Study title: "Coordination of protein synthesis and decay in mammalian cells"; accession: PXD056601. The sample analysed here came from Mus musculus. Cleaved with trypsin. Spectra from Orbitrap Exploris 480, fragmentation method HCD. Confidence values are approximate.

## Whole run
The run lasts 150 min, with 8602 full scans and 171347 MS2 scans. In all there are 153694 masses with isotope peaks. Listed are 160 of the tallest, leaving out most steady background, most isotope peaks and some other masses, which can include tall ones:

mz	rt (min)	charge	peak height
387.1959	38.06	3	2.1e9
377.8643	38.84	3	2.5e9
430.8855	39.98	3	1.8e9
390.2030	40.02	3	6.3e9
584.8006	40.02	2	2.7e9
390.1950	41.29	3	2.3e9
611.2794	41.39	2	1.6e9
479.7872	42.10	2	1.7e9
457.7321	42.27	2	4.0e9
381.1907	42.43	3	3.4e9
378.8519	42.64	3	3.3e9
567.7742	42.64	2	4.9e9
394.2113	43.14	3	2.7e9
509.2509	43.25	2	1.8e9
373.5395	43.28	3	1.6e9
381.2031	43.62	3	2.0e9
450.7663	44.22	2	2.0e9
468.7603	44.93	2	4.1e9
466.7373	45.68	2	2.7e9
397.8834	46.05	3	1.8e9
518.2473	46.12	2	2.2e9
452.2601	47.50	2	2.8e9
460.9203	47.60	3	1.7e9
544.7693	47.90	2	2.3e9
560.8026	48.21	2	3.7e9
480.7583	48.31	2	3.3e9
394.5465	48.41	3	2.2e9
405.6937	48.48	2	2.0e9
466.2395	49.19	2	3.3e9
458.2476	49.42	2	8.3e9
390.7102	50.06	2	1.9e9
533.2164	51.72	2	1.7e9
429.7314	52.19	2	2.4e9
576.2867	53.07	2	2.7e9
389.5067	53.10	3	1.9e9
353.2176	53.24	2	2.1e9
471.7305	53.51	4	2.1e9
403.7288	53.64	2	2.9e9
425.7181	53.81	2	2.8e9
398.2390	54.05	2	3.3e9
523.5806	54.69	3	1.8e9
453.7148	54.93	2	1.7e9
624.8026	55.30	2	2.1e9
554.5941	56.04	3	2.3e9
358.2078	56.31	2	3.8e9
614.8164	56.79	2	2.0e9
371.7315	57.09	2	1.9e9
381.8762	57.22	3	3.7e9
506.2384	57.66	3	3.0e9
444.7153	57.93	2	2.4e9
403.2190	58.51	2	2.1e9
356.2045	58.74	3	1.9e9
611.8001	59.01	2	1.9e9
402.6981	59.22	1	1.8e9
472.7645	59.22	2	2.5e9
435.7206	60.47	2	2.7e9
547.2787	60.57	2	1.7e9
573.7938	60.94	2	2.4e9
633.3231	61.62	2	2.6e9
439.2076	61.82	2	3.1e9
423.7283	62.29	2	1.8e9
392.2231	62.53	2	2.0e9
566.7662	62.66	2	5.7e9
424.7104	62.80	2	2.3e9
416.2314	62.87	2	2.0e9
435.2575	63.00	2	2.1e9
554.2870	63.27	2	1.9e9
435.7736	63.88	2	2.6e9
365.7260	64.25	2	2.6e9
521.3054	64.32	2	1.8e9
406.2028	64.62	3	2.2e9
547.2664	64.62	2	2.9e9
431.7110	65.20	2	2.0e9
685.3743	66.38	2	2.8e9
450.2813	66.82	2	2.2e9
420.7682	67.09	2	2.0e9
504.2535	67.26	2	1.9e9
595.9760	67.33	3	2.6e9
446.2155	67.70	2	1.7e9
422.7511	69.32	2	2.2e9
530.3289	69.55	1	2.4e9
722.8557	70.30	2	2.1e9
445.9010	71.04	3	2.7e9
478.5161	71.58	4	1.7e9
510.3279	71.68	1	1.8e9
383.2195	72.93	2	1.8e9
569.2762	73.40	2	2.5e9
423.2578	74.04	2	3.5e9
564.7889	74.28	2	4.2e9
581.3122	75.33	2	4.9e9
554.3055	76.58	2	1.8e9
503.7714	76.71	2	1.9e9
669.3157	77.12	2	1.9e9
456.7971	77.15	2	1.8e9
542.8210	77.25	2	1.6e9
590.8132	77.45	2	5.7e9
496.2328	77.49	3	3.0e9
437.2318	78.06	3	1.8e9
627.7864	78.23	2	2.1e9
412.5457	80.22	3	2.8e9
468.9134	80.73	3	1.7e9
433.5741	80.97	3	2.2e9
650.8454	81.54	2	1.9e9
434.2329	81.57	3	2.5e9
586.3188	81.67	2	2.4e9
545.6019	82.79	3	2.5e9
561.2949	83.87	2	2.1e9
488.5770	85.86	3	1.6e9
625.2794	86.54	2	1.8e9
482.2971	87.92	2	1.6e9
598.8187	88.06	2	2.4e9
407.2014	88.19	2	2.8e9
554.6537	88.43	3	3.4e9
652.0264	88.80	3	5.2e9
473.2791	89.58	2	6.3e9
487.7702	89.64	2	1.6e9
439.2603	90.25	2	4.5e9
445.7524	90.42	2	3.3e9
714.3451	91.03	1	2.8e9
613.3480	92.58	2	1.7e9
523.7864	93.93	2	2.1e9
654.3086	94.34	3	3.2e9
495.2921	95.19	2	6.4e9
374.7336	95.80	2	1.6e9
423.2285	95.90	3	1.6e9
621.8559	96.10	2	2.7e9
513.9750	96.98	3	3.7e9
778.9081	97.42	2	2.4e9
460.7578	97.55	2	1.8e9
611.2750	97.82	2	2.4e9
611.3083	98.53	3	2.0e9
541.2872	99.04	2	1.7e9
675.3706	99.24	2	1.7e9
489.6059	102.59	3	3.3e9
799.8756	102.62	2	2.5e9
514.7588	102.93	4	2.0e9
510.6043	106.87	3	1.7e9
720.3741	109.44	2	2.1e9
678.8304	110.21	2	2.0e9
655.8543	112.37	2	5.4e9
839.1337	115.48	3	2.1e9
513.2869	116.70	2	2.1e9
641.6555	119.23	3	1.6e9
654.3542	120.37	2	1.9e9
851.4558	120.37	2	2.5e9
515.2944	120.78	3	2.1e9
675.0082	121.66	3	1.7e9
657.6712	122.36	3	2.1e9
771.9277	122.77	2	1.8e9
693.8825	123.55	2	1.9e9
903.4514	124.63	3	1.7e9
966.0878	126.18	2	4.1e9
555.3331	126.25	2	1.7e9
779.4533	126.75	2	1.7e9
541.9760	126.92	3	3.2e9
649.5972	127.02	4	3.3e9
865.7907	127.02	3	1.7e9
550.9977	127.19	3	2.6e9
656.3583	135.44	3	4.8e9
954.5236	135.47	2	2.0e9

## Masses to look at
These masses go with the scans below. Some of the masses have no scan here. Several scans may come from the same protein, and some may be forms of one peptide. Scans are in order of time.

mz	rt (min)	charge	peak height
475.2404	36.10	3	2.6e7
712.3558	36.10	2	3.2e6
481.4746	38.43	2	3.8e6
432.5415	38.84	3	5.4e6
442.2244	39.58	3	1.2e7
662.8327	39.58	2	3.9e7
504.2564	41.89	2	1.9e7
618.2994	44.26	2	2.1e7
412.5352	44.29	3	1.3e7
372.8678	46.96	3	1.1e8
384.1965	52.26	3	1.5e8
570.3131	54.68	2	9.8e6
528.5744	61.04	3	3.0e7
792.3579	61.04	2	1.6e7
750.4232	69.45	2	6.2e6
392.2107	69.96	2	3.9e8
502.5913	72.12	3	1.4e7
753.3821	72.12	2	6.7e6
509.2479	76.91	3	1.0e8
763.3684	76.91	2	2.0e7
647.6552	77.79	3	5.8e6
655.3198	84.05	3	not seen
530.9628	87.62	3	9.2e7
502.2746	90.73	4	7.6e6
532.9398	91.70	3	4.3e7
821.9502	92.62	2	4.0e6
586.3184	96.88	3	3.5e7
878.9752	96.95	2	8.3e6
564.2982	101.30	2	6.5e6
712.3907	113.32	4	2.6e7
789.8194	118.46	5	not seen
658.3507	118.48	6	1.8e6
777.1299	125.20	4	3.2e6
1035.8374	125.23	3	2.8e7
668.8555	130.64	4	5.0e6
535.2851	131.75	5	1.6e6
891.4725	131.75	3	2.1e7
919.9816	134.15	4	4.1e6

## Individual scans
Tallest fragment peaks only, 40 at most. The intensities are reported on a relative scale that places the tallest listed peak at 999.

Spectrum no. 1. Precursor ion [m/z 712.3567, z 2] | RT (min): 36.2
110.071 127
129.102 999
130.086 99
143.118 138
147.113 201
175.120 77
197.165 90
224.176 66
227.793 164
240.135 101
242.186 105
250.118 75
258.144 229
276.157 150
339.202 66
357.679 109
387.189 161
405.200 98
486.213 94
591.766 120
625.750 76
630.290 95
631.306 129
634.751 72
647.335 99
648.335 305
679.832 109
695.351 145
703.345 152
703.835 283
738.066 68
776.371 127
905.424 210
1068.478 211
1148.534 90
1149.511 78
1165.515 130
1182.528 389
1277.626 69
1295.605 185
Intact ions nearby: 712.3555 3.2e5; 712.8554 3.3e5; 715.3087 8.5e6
Top candidate: KLNYEENKEEK
ID confidence: near certain, 99%
Protein: Structural maintenance of chromosomes protein 2 (Smc2, Q8CG48)
Fragment matches:
mz,ion
147.113,y(1)
276.157,y(2)
405.200,y(3)
647.335,y(5)
776.371,y(6)
905.424,y(7)
1068.478,y(8)
1182.528,y(9)
591.766,y(9)²⁺
1295.605,y(10)
242.186,b(2)
648.335,b(5)
129.102,y(1)-H2O
130.086,y(1)-NH3
258.144,y(2)-H2O
387.189,y(3)-H2O
1165.515,y(9)-NH3
224.176,b(2)-H2O
339.202,b(3)-NH3
631.306,b(5)-NH3
630.290,b(10)-H2O²⁺
703.345,prec-H2O²⁺
703.835,prec-NH3²⁺

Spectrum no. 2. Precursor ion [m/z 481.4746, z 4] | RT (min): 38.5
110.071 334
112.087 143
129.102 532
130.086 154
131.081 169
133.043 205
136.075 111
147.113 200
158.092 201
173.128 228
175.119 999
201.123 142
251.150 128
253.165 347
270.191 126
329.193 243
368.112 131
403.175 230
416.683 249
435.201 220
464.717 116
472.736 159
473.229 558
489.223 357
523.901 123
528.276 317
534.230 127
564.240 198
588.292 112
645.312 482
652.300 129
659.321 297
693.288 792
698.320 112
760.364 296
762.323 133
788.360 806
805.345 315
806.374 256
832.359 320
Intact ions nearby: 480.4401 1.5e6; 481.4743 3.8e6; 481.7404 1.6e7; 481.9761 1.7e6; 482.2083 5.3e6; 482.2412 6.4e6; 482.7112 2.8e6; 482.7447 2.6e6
Top candidate: SNKN(deam)GGNQEVEIAHC(cam)HK
ID confidence: long shot, 35%
Other candidates: SN(deam)KNGGNQEVEIAHC(cam)HK - long shot, 10%; SNKNGGN(deam)QEVEIAHC(cam)HK - long shot, 5%
Protein: cAMP-dependent protein kinase type II-alpha regulatory subunit (Prkar2a, P12367), if the peptide is right
Fragment matches for the leading candidate:
mz,ion
147.113,y(1)
652.300,y(5)
129.102,y(1)-H2O
130.086,y(1)-NH3
564.240,y(4)-NH3
788.360,y(14)-H2O²⁺
110.071,imm. H
133.043,imm. C(cam)

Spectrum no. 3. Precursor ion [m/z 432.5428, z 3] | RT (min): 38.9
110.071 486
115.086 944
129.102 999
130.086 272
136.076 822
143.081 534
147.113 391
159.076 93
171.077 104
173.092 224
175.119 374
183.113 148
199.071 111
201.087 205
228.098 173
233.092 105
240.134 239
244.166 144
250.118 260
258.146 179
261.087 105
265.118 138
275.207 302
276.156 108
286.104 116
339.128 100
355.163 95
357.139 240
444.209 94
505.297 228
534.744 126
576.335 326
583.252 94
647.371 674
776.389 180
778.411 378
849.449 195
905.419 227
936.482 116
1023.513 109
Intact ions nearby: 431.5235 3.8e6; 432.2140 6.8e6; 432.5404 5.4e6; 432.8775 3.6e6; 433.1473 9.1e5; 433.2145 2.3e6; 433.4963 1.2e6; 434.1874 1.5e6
Relative to scan 1, the neutral mass is about 128.09 Da lighter. Shared peaks include that scan's y(1), y(2), y(6) and y(7).
Top candidate: LNYEENKEEK
ID confidence: near certain, 99%
Protein: Structural maintenance of chromosomes protein 2 (Smc2, Q8CG48)
Fragment matches:
mz,ion
147.113,y(1)
276.156,y(2)
776.389,y(6)
905.419,y(7)
534.744,y(8)²⁺
129.102,y(1)-H2O
130.086,y(1)-NH3
258.146,y(2)-H2O
444.209,y(7)-H2O²⁺
583.252,y(9)-NH3²⁺
136.076,imm. Y
Probably co-isolated: AAESSAMAATEKK (3+), giving b(2) 143.081, y(2) 275.207, y(4) 505.297, y(5) 576.335, y(6) 647.371, y(7) 778.411, y(8) 849.449, y(9) 936.482, y(10) 1023.513

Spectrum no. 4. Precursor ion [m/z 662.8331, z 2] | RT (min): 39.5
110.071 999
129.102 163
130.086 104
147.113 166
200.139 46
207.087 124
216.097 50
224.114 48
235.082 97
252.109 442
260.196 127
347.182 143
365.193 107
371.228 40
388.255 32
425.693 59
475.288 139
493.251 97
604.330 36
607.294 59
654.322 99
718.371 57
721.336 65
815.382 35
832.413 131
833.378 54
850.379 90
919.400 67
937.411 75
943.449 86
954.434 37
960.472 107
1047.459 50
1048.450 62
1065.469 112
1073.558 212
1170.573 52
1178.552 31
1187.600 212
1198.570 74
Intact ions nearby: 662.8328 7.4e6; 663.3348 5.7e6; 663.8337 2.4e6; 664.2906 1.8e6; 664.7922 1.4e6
Top candidate: HNLQNNESQLK
ID confidence: near certain, 99%
Protein: Structural maintenance of chromosomes protein 2 (Smc2, Q8CG48)
Fragment matches:
mz,ion
147.113,y(1)
260.196,y(2)
388.255,y(3)
475.288,y(4)
604.330,y(5)
718.371,y(6)
832.413,y(7)
960.472,y(8)
1073.558,y(9)
1187.600,y(10)
252.109,b(2)
365.193,b(3)
493.251,b(4)
607.294,b(5)
721.336,b(6)
850.379,b(7)
425.693,b(7)²⁺
937.411,b(8)
1065.469,b(9)
1178.552,b(10)
129.102,y(1)-H2O
130.086,y(1)-NH3
371.228,y(3)-NH3
815.382,y(7)-NH3
943.449,y(8)-NH3
1170.573,y(10)-NH3
235.082,b(2)-NH3
347.182,b(3)-H2O
919.400,b(8)-H2O
1047.459,b(9)-H2O
1048.450,b(9)-NH3
224.114,a(2)
654.322,prec-NH3²⁺
216.097,SQ internal
110.071,imm. H

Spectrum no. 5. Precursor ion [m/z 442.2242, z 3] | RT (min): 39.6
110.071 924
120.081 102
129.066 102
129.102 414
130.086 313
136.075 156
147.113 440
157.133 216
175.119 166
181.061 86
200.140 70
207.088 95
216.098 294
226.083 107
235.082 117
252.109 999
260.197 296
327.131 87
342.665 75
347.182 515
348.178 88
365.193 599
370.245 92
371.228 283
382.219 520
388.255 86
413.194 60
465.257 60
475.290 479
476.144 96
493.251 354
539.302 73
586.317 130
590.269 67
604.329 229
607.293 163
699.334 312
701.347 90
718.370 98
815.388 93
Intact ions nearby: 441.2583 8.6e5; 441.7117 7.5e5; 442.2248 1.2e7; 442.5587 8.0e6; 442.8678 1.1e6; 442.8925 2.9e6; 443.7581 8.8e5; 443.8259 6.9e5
The same neutral mass as scan 4, in a different charge state and at about the same time. The peaks in common include that scan's b(4), b(5), y(1), y(2), y(3), y(4), y(5) and y(6).
Top candidate: HNLQNNESQLK
ID confidence: near certain, 99%
Protein: Structural maintenance of chromosomes protein 2 (Smc2, Q8CG48)
Fragment matches:
mz,ion
147.113,y(1)
260.197,y(2)
388.255,y(3)
475.290,y(4)
604.329,y(5)
718.370,y(6)
252.109,b(2)
365.193,b(3)
493.251,b(4)
607.293,b(5)
129.102,y(1)-H2O
130.086,y(1)-NH3
370.245,y(3)-H2O
371.228,y(3)-NH3
586.317,y(5)-H2O
701.347,y(6)-NH3
815.388,y(7)-NH3
235.082,b(2)-NH3
347.182,b(3)-H2O
590.269,b(5)-NH3
465.257,a(4)
216.098,SQ internal
110.071,imm. H

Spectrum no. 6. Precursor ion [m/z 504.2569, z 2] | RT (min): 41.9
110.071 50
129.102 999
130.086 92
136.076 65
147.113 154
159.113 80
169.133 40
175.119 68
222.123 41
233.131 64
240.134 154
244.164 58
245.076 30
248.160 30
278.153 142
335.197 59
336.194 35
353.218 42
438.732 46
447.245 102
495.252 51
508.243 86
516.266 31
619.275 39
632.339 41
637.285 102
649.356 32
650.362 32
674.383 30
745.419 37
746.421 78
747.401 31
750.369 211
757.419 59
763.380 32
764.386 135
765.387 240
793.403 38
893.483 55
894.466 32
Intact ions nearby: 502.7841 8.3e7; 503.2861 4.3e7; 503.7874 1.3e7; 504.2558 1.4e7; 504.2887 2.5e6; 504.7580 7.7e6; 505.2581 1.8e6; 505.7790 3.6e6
Top candidate: EKLETEMK
ID confidence: near certain, 99%
Protein: Structural maintenance of chromosomes protein 2 (Smc2, Q8CG48)
Fragment matches:
mz,ion
147.113,y(1)
278.153,y(2)
508.243,y(4)
637.285,y(5)
750.369,y(6)
129.102,y(1)-H2O
130.086,y(1)-NH3
619.275,y(5)-H2O
240.134,b(2)-H2O
353.218,b(3)-H2O
495.252,prec-H2O²⁺

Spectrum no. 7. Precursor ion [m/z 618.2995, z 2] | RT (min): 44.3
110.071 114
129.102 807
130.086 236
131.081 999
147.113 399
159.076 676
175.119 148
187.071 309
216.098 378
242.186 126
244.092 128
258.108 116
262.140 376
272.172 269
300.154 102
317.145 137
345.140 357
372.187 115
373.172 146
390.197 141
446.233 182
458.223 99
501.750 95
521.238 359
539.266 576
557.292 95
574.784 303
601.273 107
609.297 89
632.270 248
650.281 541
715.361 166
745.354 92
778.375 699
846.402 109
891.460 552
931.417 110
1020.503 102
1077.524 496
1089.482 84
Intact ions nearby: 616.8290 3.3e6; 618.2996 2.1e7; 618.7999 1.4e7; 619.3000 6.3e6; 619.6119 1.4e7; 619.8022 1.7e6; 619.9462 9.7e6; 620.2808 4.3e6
Top candidate: SAGELKEMQDK
ID confidence: near certain, 99%
Protein: Structural maintenance of chromosomes protein 2 (Smc2, Q8CG48)
Fragment matches:
mz,ion
147.113,y(1)
262.140,y(2)
390.197,y(3)
521.238,y(4)
650.281,y(5)
778.375,y(6)
891.460,y(7)
446.233,y(7)²⁺
1020.503,y(8)
1077.524,y(9)
539.266,y(9)²⁺
574.784,y(10)²⁺
159.076,b(2)
216.098,b(3)
345.140,b(4)
458.223,b(5)
715.361,b(7)
846.402,b(8)
1089.482,b(10)
129.102,y(1)-H2O
130.086,y(1)-NH3
372.187,y(3)-H2O
373.172,y(3)-NH3
632.270,y(5)-H2O
501.750,y(8)-H2O²⁺
131.081,a(2)
317.145,a(4)
609.297,prec-H2O²⁺
187.071,GE internal
242.186,LK internal
244.092,QD internal
258.108,AGE internal
300.154,GEL internal

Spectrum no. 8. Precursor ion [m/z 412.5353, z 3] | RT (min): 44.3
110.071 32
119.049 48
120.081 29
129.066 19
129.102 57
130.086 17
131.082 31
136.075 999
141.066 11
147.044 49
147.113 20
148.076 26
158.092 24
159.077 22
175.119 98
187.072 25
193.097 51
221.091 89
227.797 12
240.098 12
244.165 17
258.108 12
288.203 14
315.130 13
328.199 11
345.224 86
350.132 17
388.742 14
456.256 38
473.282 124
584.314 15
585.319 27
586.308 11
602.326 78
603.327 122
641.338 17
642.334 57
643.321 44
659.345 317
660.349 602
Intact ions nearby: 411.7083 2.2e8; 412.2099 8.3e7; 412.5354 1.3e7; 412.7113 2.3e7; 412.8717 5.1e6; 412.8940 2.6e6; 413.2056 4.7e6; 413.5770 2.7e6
Top candidate: SAGELKEMQDK
ID confidence: likely, 70%
Protein: Structural maintenance of chromosomes protein 2 (Smc2, Q8CG48), if the peptide is right
Fragment matches:
mz,ion
147.113,y(1)
159.077,b(2)
586.308,b(6)
129.102,y(1)-H2O
130.086,y(1)-NH3
141.066,b(2)-H2O
131.082,a(2)
Probably co-isolated: YGEQGLR (2+), giving y(1) 175.119, b(2) 221.091, y(2) 288.203, y(3) 345.224, b(3) 350.132, y(4) 473.282, y(5) 602.326, y(6) 659.345

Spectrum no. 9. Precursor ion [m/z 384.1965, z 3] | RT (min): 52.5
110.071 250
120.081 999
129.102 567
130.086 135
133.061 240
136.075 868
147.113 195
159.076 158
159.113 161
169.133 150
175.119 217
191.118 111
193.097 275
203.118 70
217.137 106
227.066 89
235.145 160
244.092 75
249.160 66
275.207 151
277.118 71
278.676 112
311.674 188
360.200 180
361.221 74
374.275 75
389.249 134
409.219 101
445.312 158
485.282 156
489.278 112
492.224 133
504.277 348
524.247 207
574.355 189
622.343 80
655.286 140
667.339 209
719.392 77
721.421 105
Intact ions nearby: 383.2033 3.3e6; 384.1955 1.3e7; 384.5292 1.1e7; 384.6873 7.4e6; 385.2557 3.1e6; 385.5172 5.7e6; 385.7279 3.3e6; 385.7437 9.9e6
Top candidate: DQDAFEAVKK
ID confidence: near certain, 99%
Protein: Structural maintenance of chromosomes protein 2 (Smc2, Q8CG48)
Fragment matches:
mz,ion
147.113,y(1)
275.207,y(2)
374.275,y(3)
445.312,y(4)
574.355,y(5)
721.421,y(6)
244.092,b(2)
129.102,y(1)-H2O
130.086,y(1)-NH3
278.676,y(5)-H2O²⁺
227.066,b(2)-NH3
120.081,imm. F

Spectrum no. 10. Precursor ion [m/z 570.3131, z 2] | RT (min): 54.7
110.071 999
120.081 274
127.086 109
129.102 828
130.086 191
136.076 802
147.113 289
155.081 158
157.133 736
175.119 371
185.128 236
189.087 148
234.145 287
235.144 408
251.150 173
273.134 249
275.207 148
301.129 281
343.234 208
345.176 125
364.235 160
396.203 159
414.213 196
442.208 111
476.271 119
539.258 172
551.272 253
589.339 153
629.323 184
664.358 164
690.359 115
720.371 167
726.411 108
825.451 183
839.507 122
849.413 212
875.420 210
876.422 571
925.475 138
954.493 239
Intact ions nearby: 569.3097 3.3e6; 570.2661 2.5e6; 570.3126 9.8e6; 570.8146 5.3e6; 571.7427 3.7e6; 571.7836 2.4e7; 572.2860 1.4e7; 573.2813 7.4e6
Top candidate: HYLHIIESK
ID confidence: near certain, 99%
Protein: Phenylalanine--tRNA ligase beta subunit (Farsb, Q9WUA2)
Fragment matches:
mz,ion
147.113,y(1)
234.145,y(2)
476.271,y(4)
726.411,y(6)
301.129,b(2)
414.213,b(3)
551.272,b(4)
664.358,b(5)
129.102,y(1)-H2O
130.086,y(1)-NH3
345.176,y(3)-H2O
396.203,b(3)-H2O
273.134,a(2)
251.150,LH internal
364.235,LHI internal
110.071,imm. H
136.076,imm. Y

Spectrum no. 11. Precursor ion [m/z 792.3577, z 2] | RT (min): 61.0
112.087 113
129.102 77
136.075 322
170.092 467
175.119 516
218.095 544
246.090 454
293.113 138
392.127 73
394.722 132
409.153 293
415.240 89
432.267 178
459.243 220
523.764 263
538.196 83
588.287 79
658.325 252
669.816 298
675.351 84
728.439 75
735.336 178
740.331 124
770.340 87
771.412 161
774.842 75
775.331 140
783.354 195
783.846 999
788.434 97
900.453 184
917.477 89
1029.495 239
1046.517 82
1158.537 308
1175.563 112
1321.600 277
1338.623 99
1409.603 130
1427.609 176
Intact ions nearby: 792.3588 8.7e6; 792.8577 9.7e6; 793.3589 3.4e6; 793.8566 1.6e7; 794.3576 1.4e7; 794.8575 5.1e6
Top candidate: NMYEEEINETRR
ID confidence: near certain, 99%
Protein: Lamin-B1 (Lmnb1, P14733)
Fragment matches:
mz,ion
175.119,y(1)
432.267,y(3)
675.351,y(5)
788.434,y(6)
394.722,y(6)²⁺
917.477,y(7)
459.243,y(7)²⁺
1046.517,y(8)
523.764,y(8)²⁺
1175.563,y(9)
588.287,y(9)²⁺
1338.623,y(10)
669.816,y(10)²⁺
735.336,y(11)²⁺
246.090,b(2)
409.153,b(3)
538.196,b(4)
1409.603,b(11)
415.240,y(3)-NH3
658.325,y(5)-NH3
771.412,y(6)-NH3
900.453,y(7)-NH3
1029.495,y(8)-NH3
1158.537,y(9)-NH3
1321.600,y(10)-NH3
392.127,b(3)-NH3
218.095,a(2)
783.354,prec-H2O²⁺
783.846,prec-NH3²⁺
293.113,YE internal
112.087,imm. R-NH3
136.075,imm. Y

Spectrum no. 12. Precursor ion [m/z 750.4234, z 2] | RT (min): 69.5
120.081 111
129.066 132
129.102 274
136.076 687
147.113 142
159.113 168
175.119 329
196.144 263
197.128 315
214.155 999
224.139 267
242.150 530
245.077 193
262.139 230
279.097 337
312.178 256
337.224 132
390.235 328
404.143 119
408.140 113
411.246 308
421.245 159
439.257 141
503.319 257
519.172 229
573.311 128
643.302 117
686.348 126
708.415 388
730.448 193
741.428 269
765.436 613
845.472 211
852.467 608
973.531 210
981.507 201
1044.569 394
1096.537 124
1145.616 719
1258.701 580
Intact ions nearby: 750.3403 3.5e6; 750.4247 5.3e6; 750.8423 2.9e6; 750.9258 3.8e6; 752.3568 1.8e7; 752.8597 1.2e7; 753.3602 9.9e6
Top candidate: QIITAQDNIIKDK
ID confidence: near certain, 99%
Protein: Structural maintenance of chromosomes protein 2 (Smc2, Q8CG48)
Fragment matches:
mz,ion
147.113,y(1)
262.139,y(2)
390.235,y(3)
503.319,y(4)
730.448,y(6)
845.472,y(7)
973.531,y(8)
1044.569,y(9)
1145.616,y(10)
573.311,y(10)²⁺
1258.701,y(11)
242.150,b(2)
129.102,y(1)-H2O
224.139,b(2)-H2O
337.224,b(3)-H2O
439.257,b(4)-NH3
214.155,a(2)

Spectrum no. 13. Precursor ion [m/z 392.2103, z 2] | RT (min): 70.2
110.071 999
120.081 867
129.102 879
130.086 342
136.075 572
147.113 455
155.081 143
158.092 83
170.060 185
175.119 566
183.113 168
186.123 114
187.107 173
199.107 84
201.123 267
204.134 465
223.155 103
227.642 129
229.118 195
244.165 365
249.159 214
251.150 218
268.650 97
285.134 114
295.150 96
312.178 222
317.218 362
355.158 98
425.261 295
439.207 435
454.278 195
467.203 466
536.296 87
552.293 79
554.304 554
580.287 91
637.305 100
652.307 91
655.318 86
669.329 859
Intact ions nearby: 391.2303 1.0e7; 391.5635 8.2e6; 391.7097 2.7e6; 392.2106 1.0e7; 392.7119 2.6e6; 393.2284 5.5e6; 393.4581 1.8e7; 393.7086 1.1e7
Top candidate: KEQGHGK
ID confidence: very likely, 90%
Protein: Phenylalanine--tRNA ligase beta subunit (Farsb, Q9WUA2)
Fragment matches:
mz,ion
147.113,y(1)
204.134,y(2)
655.318,y(6)
580.287,b(5)
637.305,b(6)
129.102,y(1)-H2O
130.086,y(1)-NH3
186.123,y(2)-H2O
187.107,y(2)-NH3
110.071,imm. H

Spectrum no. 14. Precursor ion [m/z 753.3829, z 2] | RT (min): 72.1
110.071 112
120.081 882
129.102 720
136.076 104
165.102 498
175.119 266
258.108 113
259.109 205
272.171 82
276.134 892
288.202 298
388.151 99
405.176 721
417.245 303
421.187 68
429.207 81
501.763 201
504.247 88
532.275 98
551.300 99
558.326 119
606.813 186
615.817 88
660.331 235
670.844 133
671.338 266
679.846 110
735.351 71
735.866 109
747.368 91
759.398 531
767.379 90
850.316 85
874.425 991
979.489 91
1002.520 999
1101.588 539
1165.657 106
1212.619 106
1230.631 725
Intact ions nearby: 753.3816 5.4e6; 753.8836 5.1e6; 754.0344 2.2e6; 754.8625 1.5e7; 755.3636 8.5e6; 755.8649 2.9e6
Top candidate: FQEVKDVQDELR
ID confidence: near certain, 99%
Protein: Structural maintenance of chromosomes protein 2 (Smc2, Q8CG48)
Fragment matches:
mz,ion
175.119,y(1)
288.202,y(2)
417.245,y(3)
532.275,y(4)
660.331,y(5)
759.398,y(6)
874.425,y(7)
1002.520,y(8)
501.763,y(8)²⁺
1101.588,y(9)
551.300,y(9)²⁺
1230.631,y(10)
615.817,y(10)²⁺
679.846,y(11)²⁺
276.134,b(2)
405.176,b(3)
504.247,b(4)
747.368,b(6)
429.207,y(7)-NH3²⁺
1212.619,y(10)-H2O
606.813,y(10)-H2O²⁺
670.844,y(11)-H2O²⁺
671.338,y(11)-NH3²⁺
259.109,b(2)-NH3
388.151,b(3)-NH3
258.108,QE internal
120.081,imm. F

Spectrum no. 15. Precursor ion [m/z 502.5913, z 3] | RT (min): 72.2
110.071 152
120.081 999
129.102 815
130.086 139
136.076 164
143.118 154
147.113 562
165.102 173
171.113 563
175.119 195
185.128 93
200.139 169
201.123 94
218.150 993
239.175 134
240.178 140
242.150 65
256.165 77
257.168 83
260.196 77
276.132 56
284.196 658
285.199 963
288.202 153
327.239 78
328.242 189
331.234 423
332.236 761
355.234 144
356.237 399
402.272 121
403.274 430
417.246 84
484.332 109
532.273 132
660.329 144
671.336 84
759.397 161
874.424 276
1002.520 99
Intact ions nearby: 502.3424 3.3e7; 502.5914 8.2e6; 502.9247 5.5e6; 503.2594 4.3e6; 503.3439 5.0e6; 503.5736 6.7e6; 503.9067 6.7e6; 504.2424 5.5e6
Same neutral mass as scan 14, in a different charge state and at about the same time. The peaks in common include that scan's y(1), y(2), y(3), y(4), y(5), y(6), y(7) and y(8).
Top candidate: FQEVKDVQDELR
ID confidence: near certain, 99%
Protein: Structural maintenance of chromosomes protein 2 (Smc2, Q8CG48)
Fragment matches:
mz,ion
175.119,y(1)
288.202,y(2)
417.246,y(3)
532.273,y(4)
660.329,y(5)
759.397,y(6)
874.424,y(7)
1002.520,y(8)
276.132,b(2)
671.336,y(11)-NH3²⁺
120.081,imm. F

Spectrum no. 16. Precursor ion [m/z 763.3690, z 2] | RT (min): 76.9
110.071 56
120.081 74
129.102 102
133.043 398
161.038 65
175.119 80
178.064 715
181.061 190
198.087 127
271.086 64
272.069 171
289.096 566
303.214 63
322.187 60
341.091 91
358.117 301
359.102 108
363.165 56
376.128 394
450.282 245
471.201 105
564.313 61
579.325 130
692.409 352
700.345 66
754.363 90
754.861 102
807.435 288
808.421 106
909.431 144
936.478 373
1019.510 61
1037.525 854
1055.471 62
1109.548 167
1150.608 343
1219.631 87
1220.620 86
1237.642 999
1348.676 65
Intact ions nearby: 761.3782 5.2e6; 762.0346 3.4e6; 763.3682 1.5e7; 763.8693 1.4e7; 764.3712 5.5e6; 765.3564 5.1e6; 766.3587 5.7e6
Top candidate: C(cam)QSLTEDLEFRK
ID confidence: near certain, 99%
Protein: Lamin-B1 (Lmnb1, P14733)
Fragment matches:
mz,ion
303.214,y(2)
450.282,y(3)
579.325,y(4)
692.409,y(5)
807.435,y(6)
936.478,y(7)
1037.525,y(8)
1150.608,y(9)
1237.642,y(10)
289.096,b(2)
376.128,b(3)
129.102,y(1)-H2O
1019.510,y(8)-H2O
1219.631,y(10)-H2O
1220.620,y(10)-NH3
1348.676,y(11)-NH3
271.086,b(2)-H2O
272.069,b(2)-NH3
358.117,b(3)-H2O
359.102,b(3)-NH3
471.201,b(4)-H2O
133.043,a(1)
754.363,prec-H2O²⁺
754.861,prec-NH3²⁺
120.081,imm. F

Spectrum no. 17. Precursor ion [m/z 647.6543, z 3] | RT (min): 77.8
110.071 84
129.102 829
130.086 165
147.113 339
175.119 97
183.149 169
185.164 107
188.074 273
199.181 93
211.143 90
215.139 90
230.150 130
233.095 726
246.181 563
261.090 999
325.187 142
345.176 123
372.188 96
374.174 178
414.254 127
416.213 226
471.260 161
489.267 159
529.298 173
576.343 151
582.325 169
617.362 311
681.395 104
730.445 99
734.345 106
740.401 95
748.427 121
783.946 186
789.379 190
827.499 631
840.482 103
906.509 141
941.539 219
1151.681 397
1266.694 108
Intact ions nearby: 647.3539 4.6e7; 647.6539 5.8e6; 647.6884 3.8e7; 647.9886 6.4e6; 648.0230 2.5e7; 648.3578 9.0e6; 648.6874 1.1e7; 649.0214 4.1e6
Top candidate: VLNELEC(cam)HGVALSEQSR
ID confidence: toss-up, 60%
Other candidates: MELLESKM(ox)TEEQQSLK at M+1 - long shot, 10%
Protein: F-BAR and double SH3 domains protein 2 (Fchsd2, Q3USJ8), if the peptide is right
Fragment matches for the leading candidate:
mz,ion
175.119,y(1)
734.345,y(13)-H2O²⁺
185.164,a(2)
110.071,imm. H
Probably co-isolated: MEIATKDPLNPIKQDVK (3+), giving y(1) 147.113, y(2) 246.181, b(2) 261.090, b(3) 374.174, y(4) 489.267, y(5) 617.362, y(6) 730.445, b(7) 789.379, y(7) 827.499, y(8) 941.539, y(10) 1151.681

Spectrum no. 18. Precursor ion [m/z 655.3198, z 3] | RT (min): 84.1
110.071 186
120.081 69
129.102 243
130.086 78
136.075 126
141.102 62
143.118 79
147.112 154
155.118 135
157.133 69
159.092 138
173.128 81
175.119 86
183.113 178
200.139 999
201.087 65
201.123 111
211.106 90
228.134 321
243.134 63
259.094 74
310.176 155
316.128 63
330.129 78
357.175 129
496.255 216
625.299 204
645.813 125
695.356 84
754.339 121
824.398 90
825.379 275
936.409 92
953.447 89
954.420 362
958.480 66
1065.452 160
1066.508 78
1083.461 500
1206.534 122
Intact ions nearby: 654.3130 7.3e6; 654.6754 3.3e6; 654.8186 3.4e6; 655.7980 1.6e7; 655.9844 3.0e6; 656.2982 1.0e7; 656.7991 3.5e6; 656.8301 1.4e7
Top candidate: QQWEMKTEEGDLLQTK
ID confidence: toss-up, 60%
Other candidates: GSGLGARGSSYGVTSTESYK - long shot, 10%
Protein: Structural maintenance of chromosomes protein 2 (Smc2, Q8CG48), if the peptide is right
Fragment matches for the leading candidate:
mz,ion
147.112,y(1)
129.102,y(1)-H2O
130.086,y(1)-NH3
159.092,imm. W

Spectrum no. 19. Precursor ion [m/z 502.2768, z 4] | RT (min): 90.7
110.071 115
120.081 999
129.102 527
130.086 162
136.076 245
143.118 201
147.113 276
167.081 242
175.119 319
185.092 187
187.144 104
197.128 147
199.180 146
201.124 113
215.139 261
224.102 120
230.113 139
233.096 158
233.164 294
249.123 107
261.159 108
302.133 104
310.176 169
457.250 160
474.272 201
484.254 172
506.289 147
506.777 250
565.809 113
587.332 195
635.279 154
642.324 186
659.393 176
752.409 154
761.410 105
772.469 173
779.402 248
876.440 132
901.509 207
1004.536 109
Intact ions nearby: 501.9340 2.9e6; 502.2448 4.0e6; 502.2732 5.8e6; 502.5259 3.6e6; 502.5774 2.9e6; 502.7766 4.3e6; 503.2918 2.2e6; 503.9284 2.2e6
Top candidate: LFEISDVVVKDSGKDVGAK
ID confidence: very likely, 90%
Protein: Phenylalanine--tRNA ligase beta subunit (Farsb, Q9WUA2)
Fragment matches:
mz,ion
147.113,y(1)
761.410,y(8)
876.440,y(9)
1004.536,y(10)
752.409,y(15)²⁺
261.159,b(2)
129.102,y(1)-H2O
130.086,y(1)-NH3
201.124,y(2)-NH3
233.164,a(2)
302.133,SDV internal
120.081,imm. F

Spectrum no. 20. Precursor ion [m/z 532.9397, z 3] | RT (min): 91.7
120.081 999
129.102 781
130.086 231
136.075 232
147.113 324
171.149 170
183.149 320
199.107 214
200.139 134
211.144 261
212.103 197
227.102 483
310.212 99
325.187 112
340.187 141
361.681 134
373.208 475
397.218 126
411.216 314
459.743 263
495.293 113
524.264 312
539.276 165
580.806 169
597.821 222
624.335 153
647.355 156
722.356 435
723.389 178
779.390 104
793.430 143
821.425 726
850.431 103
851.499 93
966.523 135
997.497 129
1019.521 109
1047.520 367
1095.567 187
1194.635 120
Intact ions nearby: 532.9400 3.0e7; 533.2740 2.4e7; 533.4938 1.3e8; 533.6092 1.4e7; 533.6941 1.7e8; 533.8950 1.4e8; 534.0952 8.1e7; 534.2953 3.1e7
Top candidate: FPNLQFAYKDPEK
ID confidence: very likely, 90%
Protein: Structural maintenance of chromosomes protein 2 (Smc2, Q8CG48)
Fragment matches:
mz,ion
147.113,y(1)
373.208,y(3)
779.390,y(6)
850.431,y(7)
997.497,y(8)
129.102,y(1)-H2O
130.086,y(1)-NH3
325.187,PNL internal
120.081,imm. F
136.075,imm. Y

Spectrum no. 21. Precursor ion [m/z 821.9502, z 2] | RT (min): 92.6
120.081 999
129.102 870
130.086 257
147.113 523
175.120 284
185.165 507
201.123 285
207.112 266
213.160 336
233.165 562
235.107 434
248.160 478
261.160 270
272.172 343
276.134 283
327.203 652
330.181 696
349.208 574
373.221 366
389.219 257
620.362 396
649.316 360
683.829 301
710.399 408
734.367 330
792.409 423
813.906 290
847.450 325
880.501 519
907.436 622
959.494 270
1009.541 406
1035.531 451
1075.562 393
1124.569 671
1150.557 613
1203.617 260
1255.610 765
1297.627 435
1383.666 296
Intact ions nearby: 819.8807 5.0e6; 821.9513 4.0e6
Top candidate: IVNLQEVLSENEKK
ID confidence: near certain, 99%
Protein: Structural maintenance of chromosomes protein 2 (Smc2, Q8CG48)
Fragment matches:
mz,ion
147.113,y(1)
734.367,y(6)
847.450,y(7)
1075.562,y(9)
1203.617,y(10)
213.160,b(2)
327.203,b(3)
129.102,y(1)-H2O
130.086,y(1)-NH3
185.165,a(2)

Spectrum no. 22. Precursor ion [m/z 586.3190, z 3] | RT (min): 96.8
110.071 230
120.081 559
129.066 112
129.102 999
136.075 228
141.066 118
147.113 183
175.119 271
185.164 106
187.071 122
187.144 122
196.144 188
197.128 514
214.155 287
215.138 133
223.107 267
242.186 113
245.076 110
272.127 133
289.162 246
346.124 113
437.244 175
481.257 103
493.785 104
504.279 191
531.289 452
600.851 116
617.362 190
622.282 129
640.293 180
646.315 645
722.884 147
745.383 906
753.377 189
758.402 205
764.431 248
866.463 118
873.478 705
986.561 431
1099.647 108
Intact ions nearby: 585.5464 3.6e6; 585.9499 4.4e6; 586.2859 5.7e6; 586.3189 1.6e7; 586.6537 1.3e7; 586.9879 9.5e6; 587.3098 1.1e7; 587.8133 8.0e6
Top candidate: QLADETLLKVDLENR
ID confidence: near certain, 99%
Protein: Lamin-B1 (Lmnb1, P14733)
Fragment matches:
mz,ion
175.119,y(1)
289.162,y(2)
531.289,y(4)
646.315,y(5)
745.383,y(6)
873.478,y(7)
437.244,y(7)²⁺
986.561,y(8)
493.785,y(8)²⁺
1099.647,y(9)
600.851,y(10)²⁺
722.884,y(12)²⁺
758.402,y(13)²⁺
640.293,b(6)-H2O
753.377,b(7)-H2O
866.463,b(8)-H2O
214.155,a(2)
187.071,AD internal
187.144,TL-CO internal
197.128,TL-H2O internal
215.138,TL internal
242.186,LK internal
245.076,DE internal
346.124,DET internal

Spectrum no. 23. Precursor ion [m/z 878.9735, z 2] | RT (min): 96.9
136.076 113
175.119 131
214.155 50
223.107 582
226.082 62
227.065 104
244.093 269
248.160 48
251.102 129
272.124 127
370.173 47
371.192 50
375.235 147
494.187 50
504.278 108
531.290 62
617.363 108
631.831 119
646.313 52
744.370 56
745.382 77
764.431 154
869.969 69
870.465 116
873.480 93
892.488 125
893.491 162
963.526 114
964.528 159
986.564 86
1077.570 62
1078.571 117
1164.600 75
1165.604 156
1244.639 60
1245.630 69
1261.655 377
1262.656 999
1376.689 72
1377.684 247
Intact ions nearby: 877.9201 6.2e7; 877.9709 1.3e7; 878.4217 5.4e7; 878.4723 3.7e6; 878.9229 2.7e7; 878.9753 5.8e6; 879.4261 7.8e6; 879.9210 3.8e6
Same neutral mass as scan 22, in a different charge state and at about the same time. The peaks in common include scan 22's y(1), y(4), y(5), y(6), y(7) and y(8).
Top candidate: QLADETLLKVDLENR
ID confidence: very likely, 90%
Protein: Lamin-B1 (Lmnb1, P14733)
Fragment matches:
mz,ion
175.119,y(1)
531.290,y(4)
646.313,y(5)
745.382,y(6)
873.480,y(7)
986.564,y(8)
214.155,a(2)
869.969,prec-H2O²⁺
870.465,prec-NH3²⁺
Probably co-isolated: SYQDPSNAQFLESIR (2+), giving b(2) 251.102, y(3) 375.235, b(4) 494.187, y(4) 504.278, y(5) 617.363, y(6) 764.431, y(7) 892.488, y(8) 963.526, y(9) 1077.570, y(10) 1164.600, y(11) 1261.655, y(12) 1376.689

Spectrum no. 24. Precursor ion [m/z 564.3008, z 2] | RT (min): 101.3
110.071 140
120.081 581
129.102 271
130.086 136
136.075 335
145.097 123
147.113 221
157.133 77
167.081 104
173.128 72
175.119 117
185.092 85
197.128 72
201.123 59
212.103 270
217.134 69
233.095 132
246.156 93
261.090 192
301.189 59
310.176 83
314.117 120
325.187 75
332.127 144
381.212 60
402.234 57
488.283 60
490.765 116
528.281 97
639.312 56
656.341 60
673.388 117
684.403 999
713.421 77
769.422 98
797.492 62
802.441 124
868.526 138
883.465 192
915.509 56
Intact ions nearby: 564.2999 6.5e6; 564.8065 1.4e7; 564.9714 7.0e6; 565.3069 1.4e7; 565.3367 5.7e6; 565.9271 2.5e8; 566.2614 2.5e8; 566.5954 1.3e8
Compared with scan 20, the neutral mass is about 469.21 Da lighter. Shared peaks include that scan's y(1). Moved by the same mass: scan 20's y(6) to 310.176 (y(2) here), y(7) to 381.212 (y(3) here), y(8) to 528.281 (y(4) here).
Top candidate: FPNLQFAYK
ID confidence: very likely, 90%
Protein: Structural maintenance of chromosomes protein 2 (Smc2, Q8CG48)
Fragment matches:
mz,ion
147.113,y(1)
310.176,y(2)
381.212,y(3)
528.281,y(4)
656.341,y(5)
769.422,y(6)
883.465,y(7)
490.765,y(8)²⁺
129.102,y(1)-H2O
130.086,y(1)-NH3
639.312,y(5)-NH3
217.134,a(2)
325.187,PNL internal
120.081,imm. F
136.075,imm. Y
Probably co-isolated: EMAIPVLEAR (2+), giving y(1) 175.119, y(2) 246.156, b(2) 261.090, b(3) 332.127, y(4) 488.283, y(6) 684.403, y(7) 797.492, y(8) 868.526

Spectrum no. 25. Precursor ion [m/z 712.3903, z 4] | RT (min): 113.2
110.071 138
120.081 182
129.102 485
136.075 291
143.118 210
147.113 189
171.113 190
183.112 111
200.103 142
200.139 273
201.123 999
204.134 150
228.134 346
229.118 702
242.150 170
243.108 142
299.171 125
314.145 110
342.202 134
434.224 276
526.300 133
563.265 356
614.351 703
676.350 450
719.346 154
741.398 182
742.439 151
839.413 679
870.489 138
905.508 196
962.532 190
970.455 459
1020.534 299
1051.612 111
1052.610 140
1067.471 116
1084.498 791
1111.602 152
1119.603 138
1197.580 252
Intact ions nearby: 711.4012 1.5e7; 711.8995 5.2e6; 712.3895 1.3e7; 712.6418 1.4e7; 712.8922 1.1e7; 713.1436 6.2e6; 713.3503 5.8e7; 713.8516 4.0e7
Top candidate: VAQNLVGPDNVHVALSLVDYKPELQK
ID confidence: very likely, 90%
Protein: Structural maintenance of chromosomes protein 2 (Smc2, Q8CG48)
Fragment matches:
mz,ion
147.113,y(1)
614.351,y(5)
742.439,y(6)
905.508,y(7)
1020.534,y(8)
1119.603,y(9)
870.489,y(15)²⁺
1111.602,y(20)²⁺
741.398,y(20)³⁺
171.113,b(2)
299.171,b(3)
526.300,b(5)
129.102,y(1)-H2O
143.118,a(2)
314.145,AQN internal
110.071,imm. H
136.075,imm. Y
Probably co-isolated: DLLNMYIETEGK (2+), giving y(2) 204.134, b(2) 229.118, b(3) 342.202, y(4) 434.224, y(5) 563.265, y(6) 676.350, y(7) 839.413, y(8) 970.455, y(9) 1084.498, y(10) 1197.580

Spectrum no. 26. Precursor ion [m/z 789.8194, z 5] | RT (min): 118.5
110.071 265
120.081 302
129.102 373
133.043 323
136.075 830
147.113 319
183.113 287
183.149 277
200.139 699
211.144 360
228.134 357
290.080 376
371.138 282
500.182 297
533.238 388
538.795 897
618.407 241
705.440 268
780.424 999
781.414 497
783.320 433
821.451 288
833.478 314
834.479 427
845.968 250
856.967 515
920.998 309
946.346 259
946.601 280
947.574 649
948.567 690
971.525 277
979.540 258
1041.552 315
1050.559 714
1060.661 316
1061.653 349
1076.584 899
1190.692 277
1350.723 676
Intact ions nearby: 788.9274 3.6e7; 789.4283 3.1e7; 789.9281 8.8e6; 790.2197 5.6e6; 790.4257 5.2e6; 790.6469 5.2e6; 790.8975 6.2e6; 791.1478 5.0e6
Top candidate: HYLHIIESKPLYPVIYDSNGVVLSMPPIINGNHSK
ID confidence: toss-up, 60%
Protein: Phenylalanine--tRNA ligase beta subunit (Farsb, Q9WUA2), if the peptide is right
Fragment matches:
mz,ion
147.113,y(1)
1076.584,y(10)
538.795,y(10)²⁺
845.968,b(14)²⁺
1041.552,b(17)²⁺
129.102,y(1)-H2O
110.071,imm. H
136.075,imm. Y

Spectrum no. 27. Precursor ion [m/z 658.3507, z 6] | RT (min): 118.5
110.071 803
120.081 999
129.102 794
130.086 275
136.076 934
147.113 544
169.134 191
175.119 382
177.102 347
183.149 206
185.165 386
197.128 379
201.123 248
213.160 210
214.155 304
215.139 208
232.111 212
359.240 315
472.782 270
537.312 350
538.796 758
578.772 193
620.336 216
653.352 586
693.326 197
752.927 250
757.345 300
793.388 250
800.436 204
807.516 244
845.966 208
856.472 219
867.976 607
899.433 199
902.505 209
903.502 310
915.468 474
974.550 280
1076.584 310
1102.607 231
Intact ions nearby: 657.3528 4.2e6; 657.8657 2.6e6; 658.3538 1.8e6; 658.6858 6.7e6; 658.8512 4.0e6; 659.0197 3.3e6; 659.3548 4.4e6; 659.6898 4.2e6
Top candidate: HYLHIIESKPLYPVIYDSNGVVLSMPPIINGNHSK
ID confidence: toss-up, 60%
Protein: Phenylalanine--tRNA ligase beta subunit (Farsb, Q9WUA2), if the peptide is right
Fragment matches:
mz,ion
147.113,y(1)
1076.584,y(10)
538.796,y(10)²⁺
845.966,b(14)²⁺
902.505,b(15)²⁺
129.102,y(1)-H2O
130.086,y(1)-NH3
177.102,y(3)-H2O²⁺
110.071,imm. H
136.076,imm. Y

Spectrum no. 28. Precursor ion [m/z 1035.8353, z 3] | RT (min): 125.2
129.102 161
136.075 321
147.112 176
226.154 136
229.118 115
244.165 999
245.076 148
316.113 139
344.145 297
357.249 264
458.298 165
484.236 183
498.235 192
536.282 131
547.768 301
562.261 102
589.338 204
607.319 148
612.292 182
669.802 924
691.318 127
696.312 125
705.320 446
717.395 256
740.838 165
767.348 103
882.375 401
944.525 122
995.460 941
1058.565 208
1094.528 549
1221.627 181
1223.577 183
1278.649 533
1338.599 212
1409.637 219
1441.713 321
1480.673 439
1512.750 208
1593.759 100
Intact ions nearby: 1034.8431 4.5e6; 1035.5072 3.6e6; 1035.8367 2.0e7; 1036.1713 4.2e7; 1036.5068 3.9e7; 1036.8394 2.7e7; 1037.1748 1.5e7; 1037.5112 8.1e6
Top candidate: ADVIHAC(cam)DIVEDAAIAYGYNNIQMTLPK
ID confidence: near certain, 99%
Protein: Phenylalanine--tRNA ligase beta subunit (Farsb, Q9WUA2)
Fragment matches:
mz,ion
147.112,y(1)
244.165,y(2)
357.249,y(3)
458.298,y(4)
589.338,y(5)
717.395,y(6)
944.525,y(8)
1058.565,y(9)
1221.627,y(10)
1278.649,y(11)
1441.713,y(12)
1512.750,y(13)
536.282,b(5)
607.319,b(6)
767.348,b(7)
882.375,b(8)
995.460,b(9)
498.235,b(9)²⁺
1094.528,b(10)
547.768,b(10)²⁺
1223.577,b(11)
612.292,b(11)²⁺
1338.599,b(12)
669.802,b(12)²⁺
1409.637,b(13)
705.320,b(13)²⁺
1480.673,b(14)
740.838,b(14)²⁺
1593.759,b(15)
129.102,y(1)-H2O
226.154,y(2)-H2O
696.312,b(13)-H2O²⁺
229.118,DI internal
245.076,ED internal
316.113,EDA internal
344.145,VED internal
136.075,imm. Y

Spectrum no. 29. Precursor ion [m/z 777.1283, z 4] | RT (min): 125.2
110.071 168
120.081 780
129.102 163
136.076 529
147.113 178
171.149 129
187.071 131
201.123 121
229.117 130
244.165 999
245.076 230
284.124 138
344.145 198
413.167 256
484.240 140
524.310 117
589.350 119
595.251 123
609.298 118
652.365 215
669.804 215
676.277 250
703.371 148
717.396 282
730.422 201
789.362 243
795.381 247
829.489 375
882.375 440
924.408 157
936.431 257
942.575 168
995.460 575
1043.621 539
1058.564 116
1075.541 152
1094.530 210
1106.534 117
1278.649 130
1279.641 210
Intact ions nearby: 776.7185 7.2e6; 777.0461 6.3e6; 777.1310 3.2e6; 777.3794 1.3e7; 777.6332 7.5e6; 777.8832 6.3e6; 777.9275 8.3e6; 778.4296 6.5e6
Same neutral mass as scan 28, at another charge and at about the same time. Shared peaks include that scan's b(9), b(10), b(12)²⁺, y(1), y(2), y(6), y(9) and y(11).
Top candidate: ADVIHAC(cam)DIVEDAAIAYGYNNIQMTLPK
ID confidence: very likely, 90%
Protein: Phenylalanine--tRNA ligase beta subunit (Farsb, Q9WUA2)
Fragment matches:
mz,ion
147.113,y(1)
244.165,y(2)
717.396,y(6)
1058.564,y(9)
1278.649,y(11)
187.071,b(2)
882.375,b(8)
995.460,b(9)
1094.530,b(10)
669.804,b(12)²⁺
129.102,y(1)-H2O
344.145,VED internal
110.071,imm. H
136.076,imm. Y
Probably co-isolated: IPEALAGPPNDFGLFLSDDDPK (3+), giving b(5) 524.310, b(7) 652.365, y(6) 676.277, y(7) 789.362, y(8) 936.431, b(11) 1075.541, y(10) 1106.534

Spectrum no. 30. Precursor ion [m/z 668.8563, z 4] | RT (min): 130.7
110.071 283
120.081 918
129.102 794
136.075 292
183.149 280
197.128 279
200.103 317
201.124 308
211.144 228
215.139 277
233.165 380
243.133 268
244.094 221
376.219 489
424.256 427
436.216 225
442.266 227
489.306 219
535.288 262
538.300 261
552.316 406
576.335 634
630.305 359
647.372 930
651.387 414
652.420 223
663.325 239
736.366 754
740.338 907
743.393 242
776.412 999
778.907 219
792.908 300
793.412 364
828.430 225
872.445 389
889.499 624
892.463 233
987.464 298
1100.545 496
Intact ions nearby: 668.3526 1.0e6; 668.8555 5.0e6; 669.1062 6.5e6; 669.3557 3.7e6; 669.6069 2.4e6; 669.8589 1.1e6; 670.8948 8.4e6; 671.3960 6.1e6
Top candidate: KSLEGDLEDLKDQIAQLEASLSAAK
ID confidence: near certain, 99%
Protein: Lamin-B1 (Lmnb1, P14733)
Fragment matches:
mz,ion
376.219,y(4)
489.306,y(5)
576.335,y(6)
647.372,y(7)
776.412,y(8)
889.499,y(9)
630.305,b(6)
743.393,b(7)
987.464,b(9)
1100.545,b(10)
736.366,b(13)²⁺
792.908,b(14)²⁺
828.430,b(15)²⁺
892.463,b(16)²⁺
129.102,y(1)-H2O
201.124,y(2)-NH3
200.103,AQ internal
215.139,LE-CO internal
243.133,LE internal
244.094,DQ internal
793.412,b(14)²⁺ iso1

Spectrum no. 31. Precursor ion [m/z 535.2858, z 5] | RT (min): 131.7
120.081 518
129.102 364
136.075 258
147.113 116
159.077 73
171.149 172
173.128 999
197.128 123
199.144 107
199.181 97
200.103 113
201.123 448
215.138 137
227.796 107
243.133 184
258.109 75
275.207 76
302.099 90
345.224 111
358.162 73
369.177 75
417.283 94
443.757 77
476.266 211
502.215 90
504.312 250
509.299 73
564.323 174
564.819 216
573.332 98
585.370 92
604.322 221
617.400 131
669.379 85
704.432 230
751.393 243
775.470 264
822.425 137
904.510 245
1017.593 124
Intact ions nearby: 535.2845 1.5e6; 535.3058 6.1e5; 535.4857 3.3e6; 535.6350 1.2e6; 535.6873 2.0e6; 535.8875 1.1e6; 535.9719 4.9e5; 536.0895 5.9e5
Top candidate: SLEGDLEDLKDQIAQLEASLSAAKK
ID confidence: near certain, 99%
Protein: Lamin-B1 (Lmnb1, P14733)
Fragment matches:
mz,ion
147.113,y(1)
275.207,y(2)
417.283,y(4)
504.312,y(5)
617.400,y(6)
704.432,y(7)
775.470,y(8)
904.510,y(9)
1017.593,y(10)
509.299,y(10)²⁺
573.332,y(11)²⁺
201.123,b(2)
502.215,b(5)
129.102,y(1)-H2O
443.757,y(9)-H2O²⁺
564.323,y(11)-H2O²⁺
564.819,y(11)-NH3²⁺
369.177,b(4)-H2O
173.128,a(2)
159.077,AS internal
200.103,AQ internal
215.138,LE-CO internal
243.133,LE internal
302.099,EGD internal
358.162,DLE internal

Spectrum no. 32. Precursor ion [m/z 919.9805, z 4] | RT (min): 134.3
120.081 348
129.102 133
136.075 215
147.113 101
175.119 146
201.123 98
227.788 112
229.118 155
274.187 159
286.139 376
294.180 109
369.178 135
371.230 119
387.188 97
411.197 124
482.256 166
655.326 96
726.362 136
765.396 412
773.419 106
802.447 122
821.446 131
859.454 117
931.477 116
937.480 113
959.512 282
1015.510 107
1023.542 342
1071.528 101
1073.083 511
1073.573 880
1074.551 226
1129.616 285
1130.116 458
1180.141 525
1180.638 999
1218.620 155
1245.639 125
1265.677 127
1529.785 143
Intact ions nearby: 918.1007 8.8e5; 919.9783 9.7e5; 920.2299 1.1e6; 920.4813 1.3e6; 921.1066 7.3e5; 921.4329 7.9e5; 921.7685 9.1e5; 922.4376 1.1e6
Top candidate: VNKDFGSIFSTLLPGANAMLAPPEGQTVLDGLEFK
ID confidence: toss-up, 60%
Protein: Structural maintenance of chromosomes protein 2 (Smc2, Q8CG48), if the peptide is right
Fragment matches:
mz,ion
147.113,y(1)
294.180,y(2)
821.446,y(7)
1529.785,y(14)
765.396,y(14)²⁺
1015.510,y(19)²⁺
1074.551,b(21)²⁺
129.102,y(1)-H2O
120.081,imm. F

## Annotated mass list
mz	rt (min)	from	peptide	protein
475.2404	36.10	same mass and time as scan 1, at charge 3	KLNYEENKEEK	Smc2
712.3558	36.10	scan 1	KLNYEENKEEK	Smc2
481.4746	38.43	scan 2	SNKN(deam)GGNQEVEIAHC(cam)HK (only a guess)	Prkar2a, if the peptide is right
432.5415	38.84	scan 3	LNYEENKEEK	Smc2
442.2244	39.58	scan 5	HNLQNNESQLK	Smc2
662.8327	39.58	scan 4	HNLQNNESQLK	Smc2
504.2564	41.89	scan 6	EKLETEMK	Smc2
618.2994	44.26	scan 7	SAGELKEMQDK	Smc2
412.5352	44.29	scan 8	SAGELKEMQDK (uncertain)	Smc2, if the peptide is right
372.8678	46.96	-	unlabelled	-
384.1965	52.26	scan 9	DQDAFEAVKK	Smc2
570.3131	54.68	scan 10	HYLHIIESK	Farsb
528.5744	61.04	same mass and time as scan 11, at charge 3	NMYEEEINETRR	Lmnb1
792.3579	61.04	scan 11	NMYEEEINETRR	Lmnb1
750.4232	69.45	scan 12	QIITAQDNIIKDK	Smc2
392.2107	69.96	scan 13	KEQGHGK	Farsb
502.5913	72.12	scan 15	FQEVKDVQDELR	Smc2
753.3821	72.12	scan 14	FQEVKDVQDELR	Smc2
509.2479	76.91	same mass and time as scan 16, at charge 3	C(cam)QSLTEDLEFRK	Lmnb1
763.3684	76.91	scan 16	C(cam)QSLTEDLEFRK	Lmnb1
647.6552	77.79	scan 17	VLNELEC(cam)HGVALSEQSR (uncertain)	Fchsd2, if the peptide is right
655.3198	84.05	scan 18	QQWEMKTEEGDLLQTK (uncertain)	Smc2, if the peptide is right
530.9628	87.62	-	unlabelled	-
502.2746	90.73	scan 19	LFEISDVVVKDSGKDVGAK	Farsb
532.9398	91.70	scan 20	FPNLQFAYKDPEK	Smc2
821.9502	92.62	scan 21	IVNLQEVLSENEKK	Smc2
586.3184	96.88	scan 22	QLADETLLKVDLENR	Lmnb1
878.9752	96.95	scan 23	QLADETLLKVDLENR	Lmnb1
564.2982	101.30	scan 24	FPNLQFAYK	Smc2
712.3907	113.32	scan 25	VAQNLVGPDNVHVALSLVDYKPELQK	Smc2
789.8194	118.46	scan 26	HYLHIIESKPLYPVIYDSNGVVLSMPPIINGNHSK (uncertain)	Farsb, if the peptide is right
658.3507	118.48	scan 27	HYLHIIESKPLYPVIYDSNGVVLSMPPIINGNHSK (uncertain)	Farsb, if the peptide is right
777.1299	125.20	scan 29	ADVIHAC(cam)DIVEDAAIAYGYNNIQMTLPK	Farsb
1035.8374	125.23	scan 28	ADVIHAC(cam)DIVEDAAIAYGYNNIQMTLPK	Farsb
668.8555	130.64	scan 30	KSLEGDLEDLKDQIAQLEASLSAAK	Lmnb1
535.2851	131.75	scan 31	SLEGDLEDLKDQIAQLEASLSAAKK	Lmnb1
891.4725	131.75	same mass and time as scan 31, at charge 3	SLEGDLEDLKDQIAQLEASLSAAKK	Lmnb1
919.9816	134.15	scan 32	VNKDFGSIFSTLLPGANAMLAPPEGQTVLDGLEFK (uncertain)	Smc2, if the peptide is right

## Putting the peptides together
- Scans 1, 3, 4, 5, 6, 7, 9, 12, 14, 15, 20, 21, 24 and 25: 12 peptides of Structural maintenance of chromosomes protein 2 (Smc2, Q8CG48). These scans cover residues 249-273, 447-456, 459-477, 503-515, 593-618, 678-689, 880-892 and 899-909 of its 1191 residues. Scans 8, 18 and 32 may belong here too.
- Scans 10, 13, 19, 28 and 29: 4 peptides of Phenylalanine--tRNA ligase beta subunit (Farsb, Q9WUA2). These scans cover residues 47-53, 209-217, 356-383 and 474-492 of its 589 residues. Scans 26 and 27 may belong here too.
- Scans 11, 16, 22, 23, 30 and 31: 5 peptides of Lamin-B1 (Lmnb1, P14733). These scans cover residues 158-222 of its 588 residues.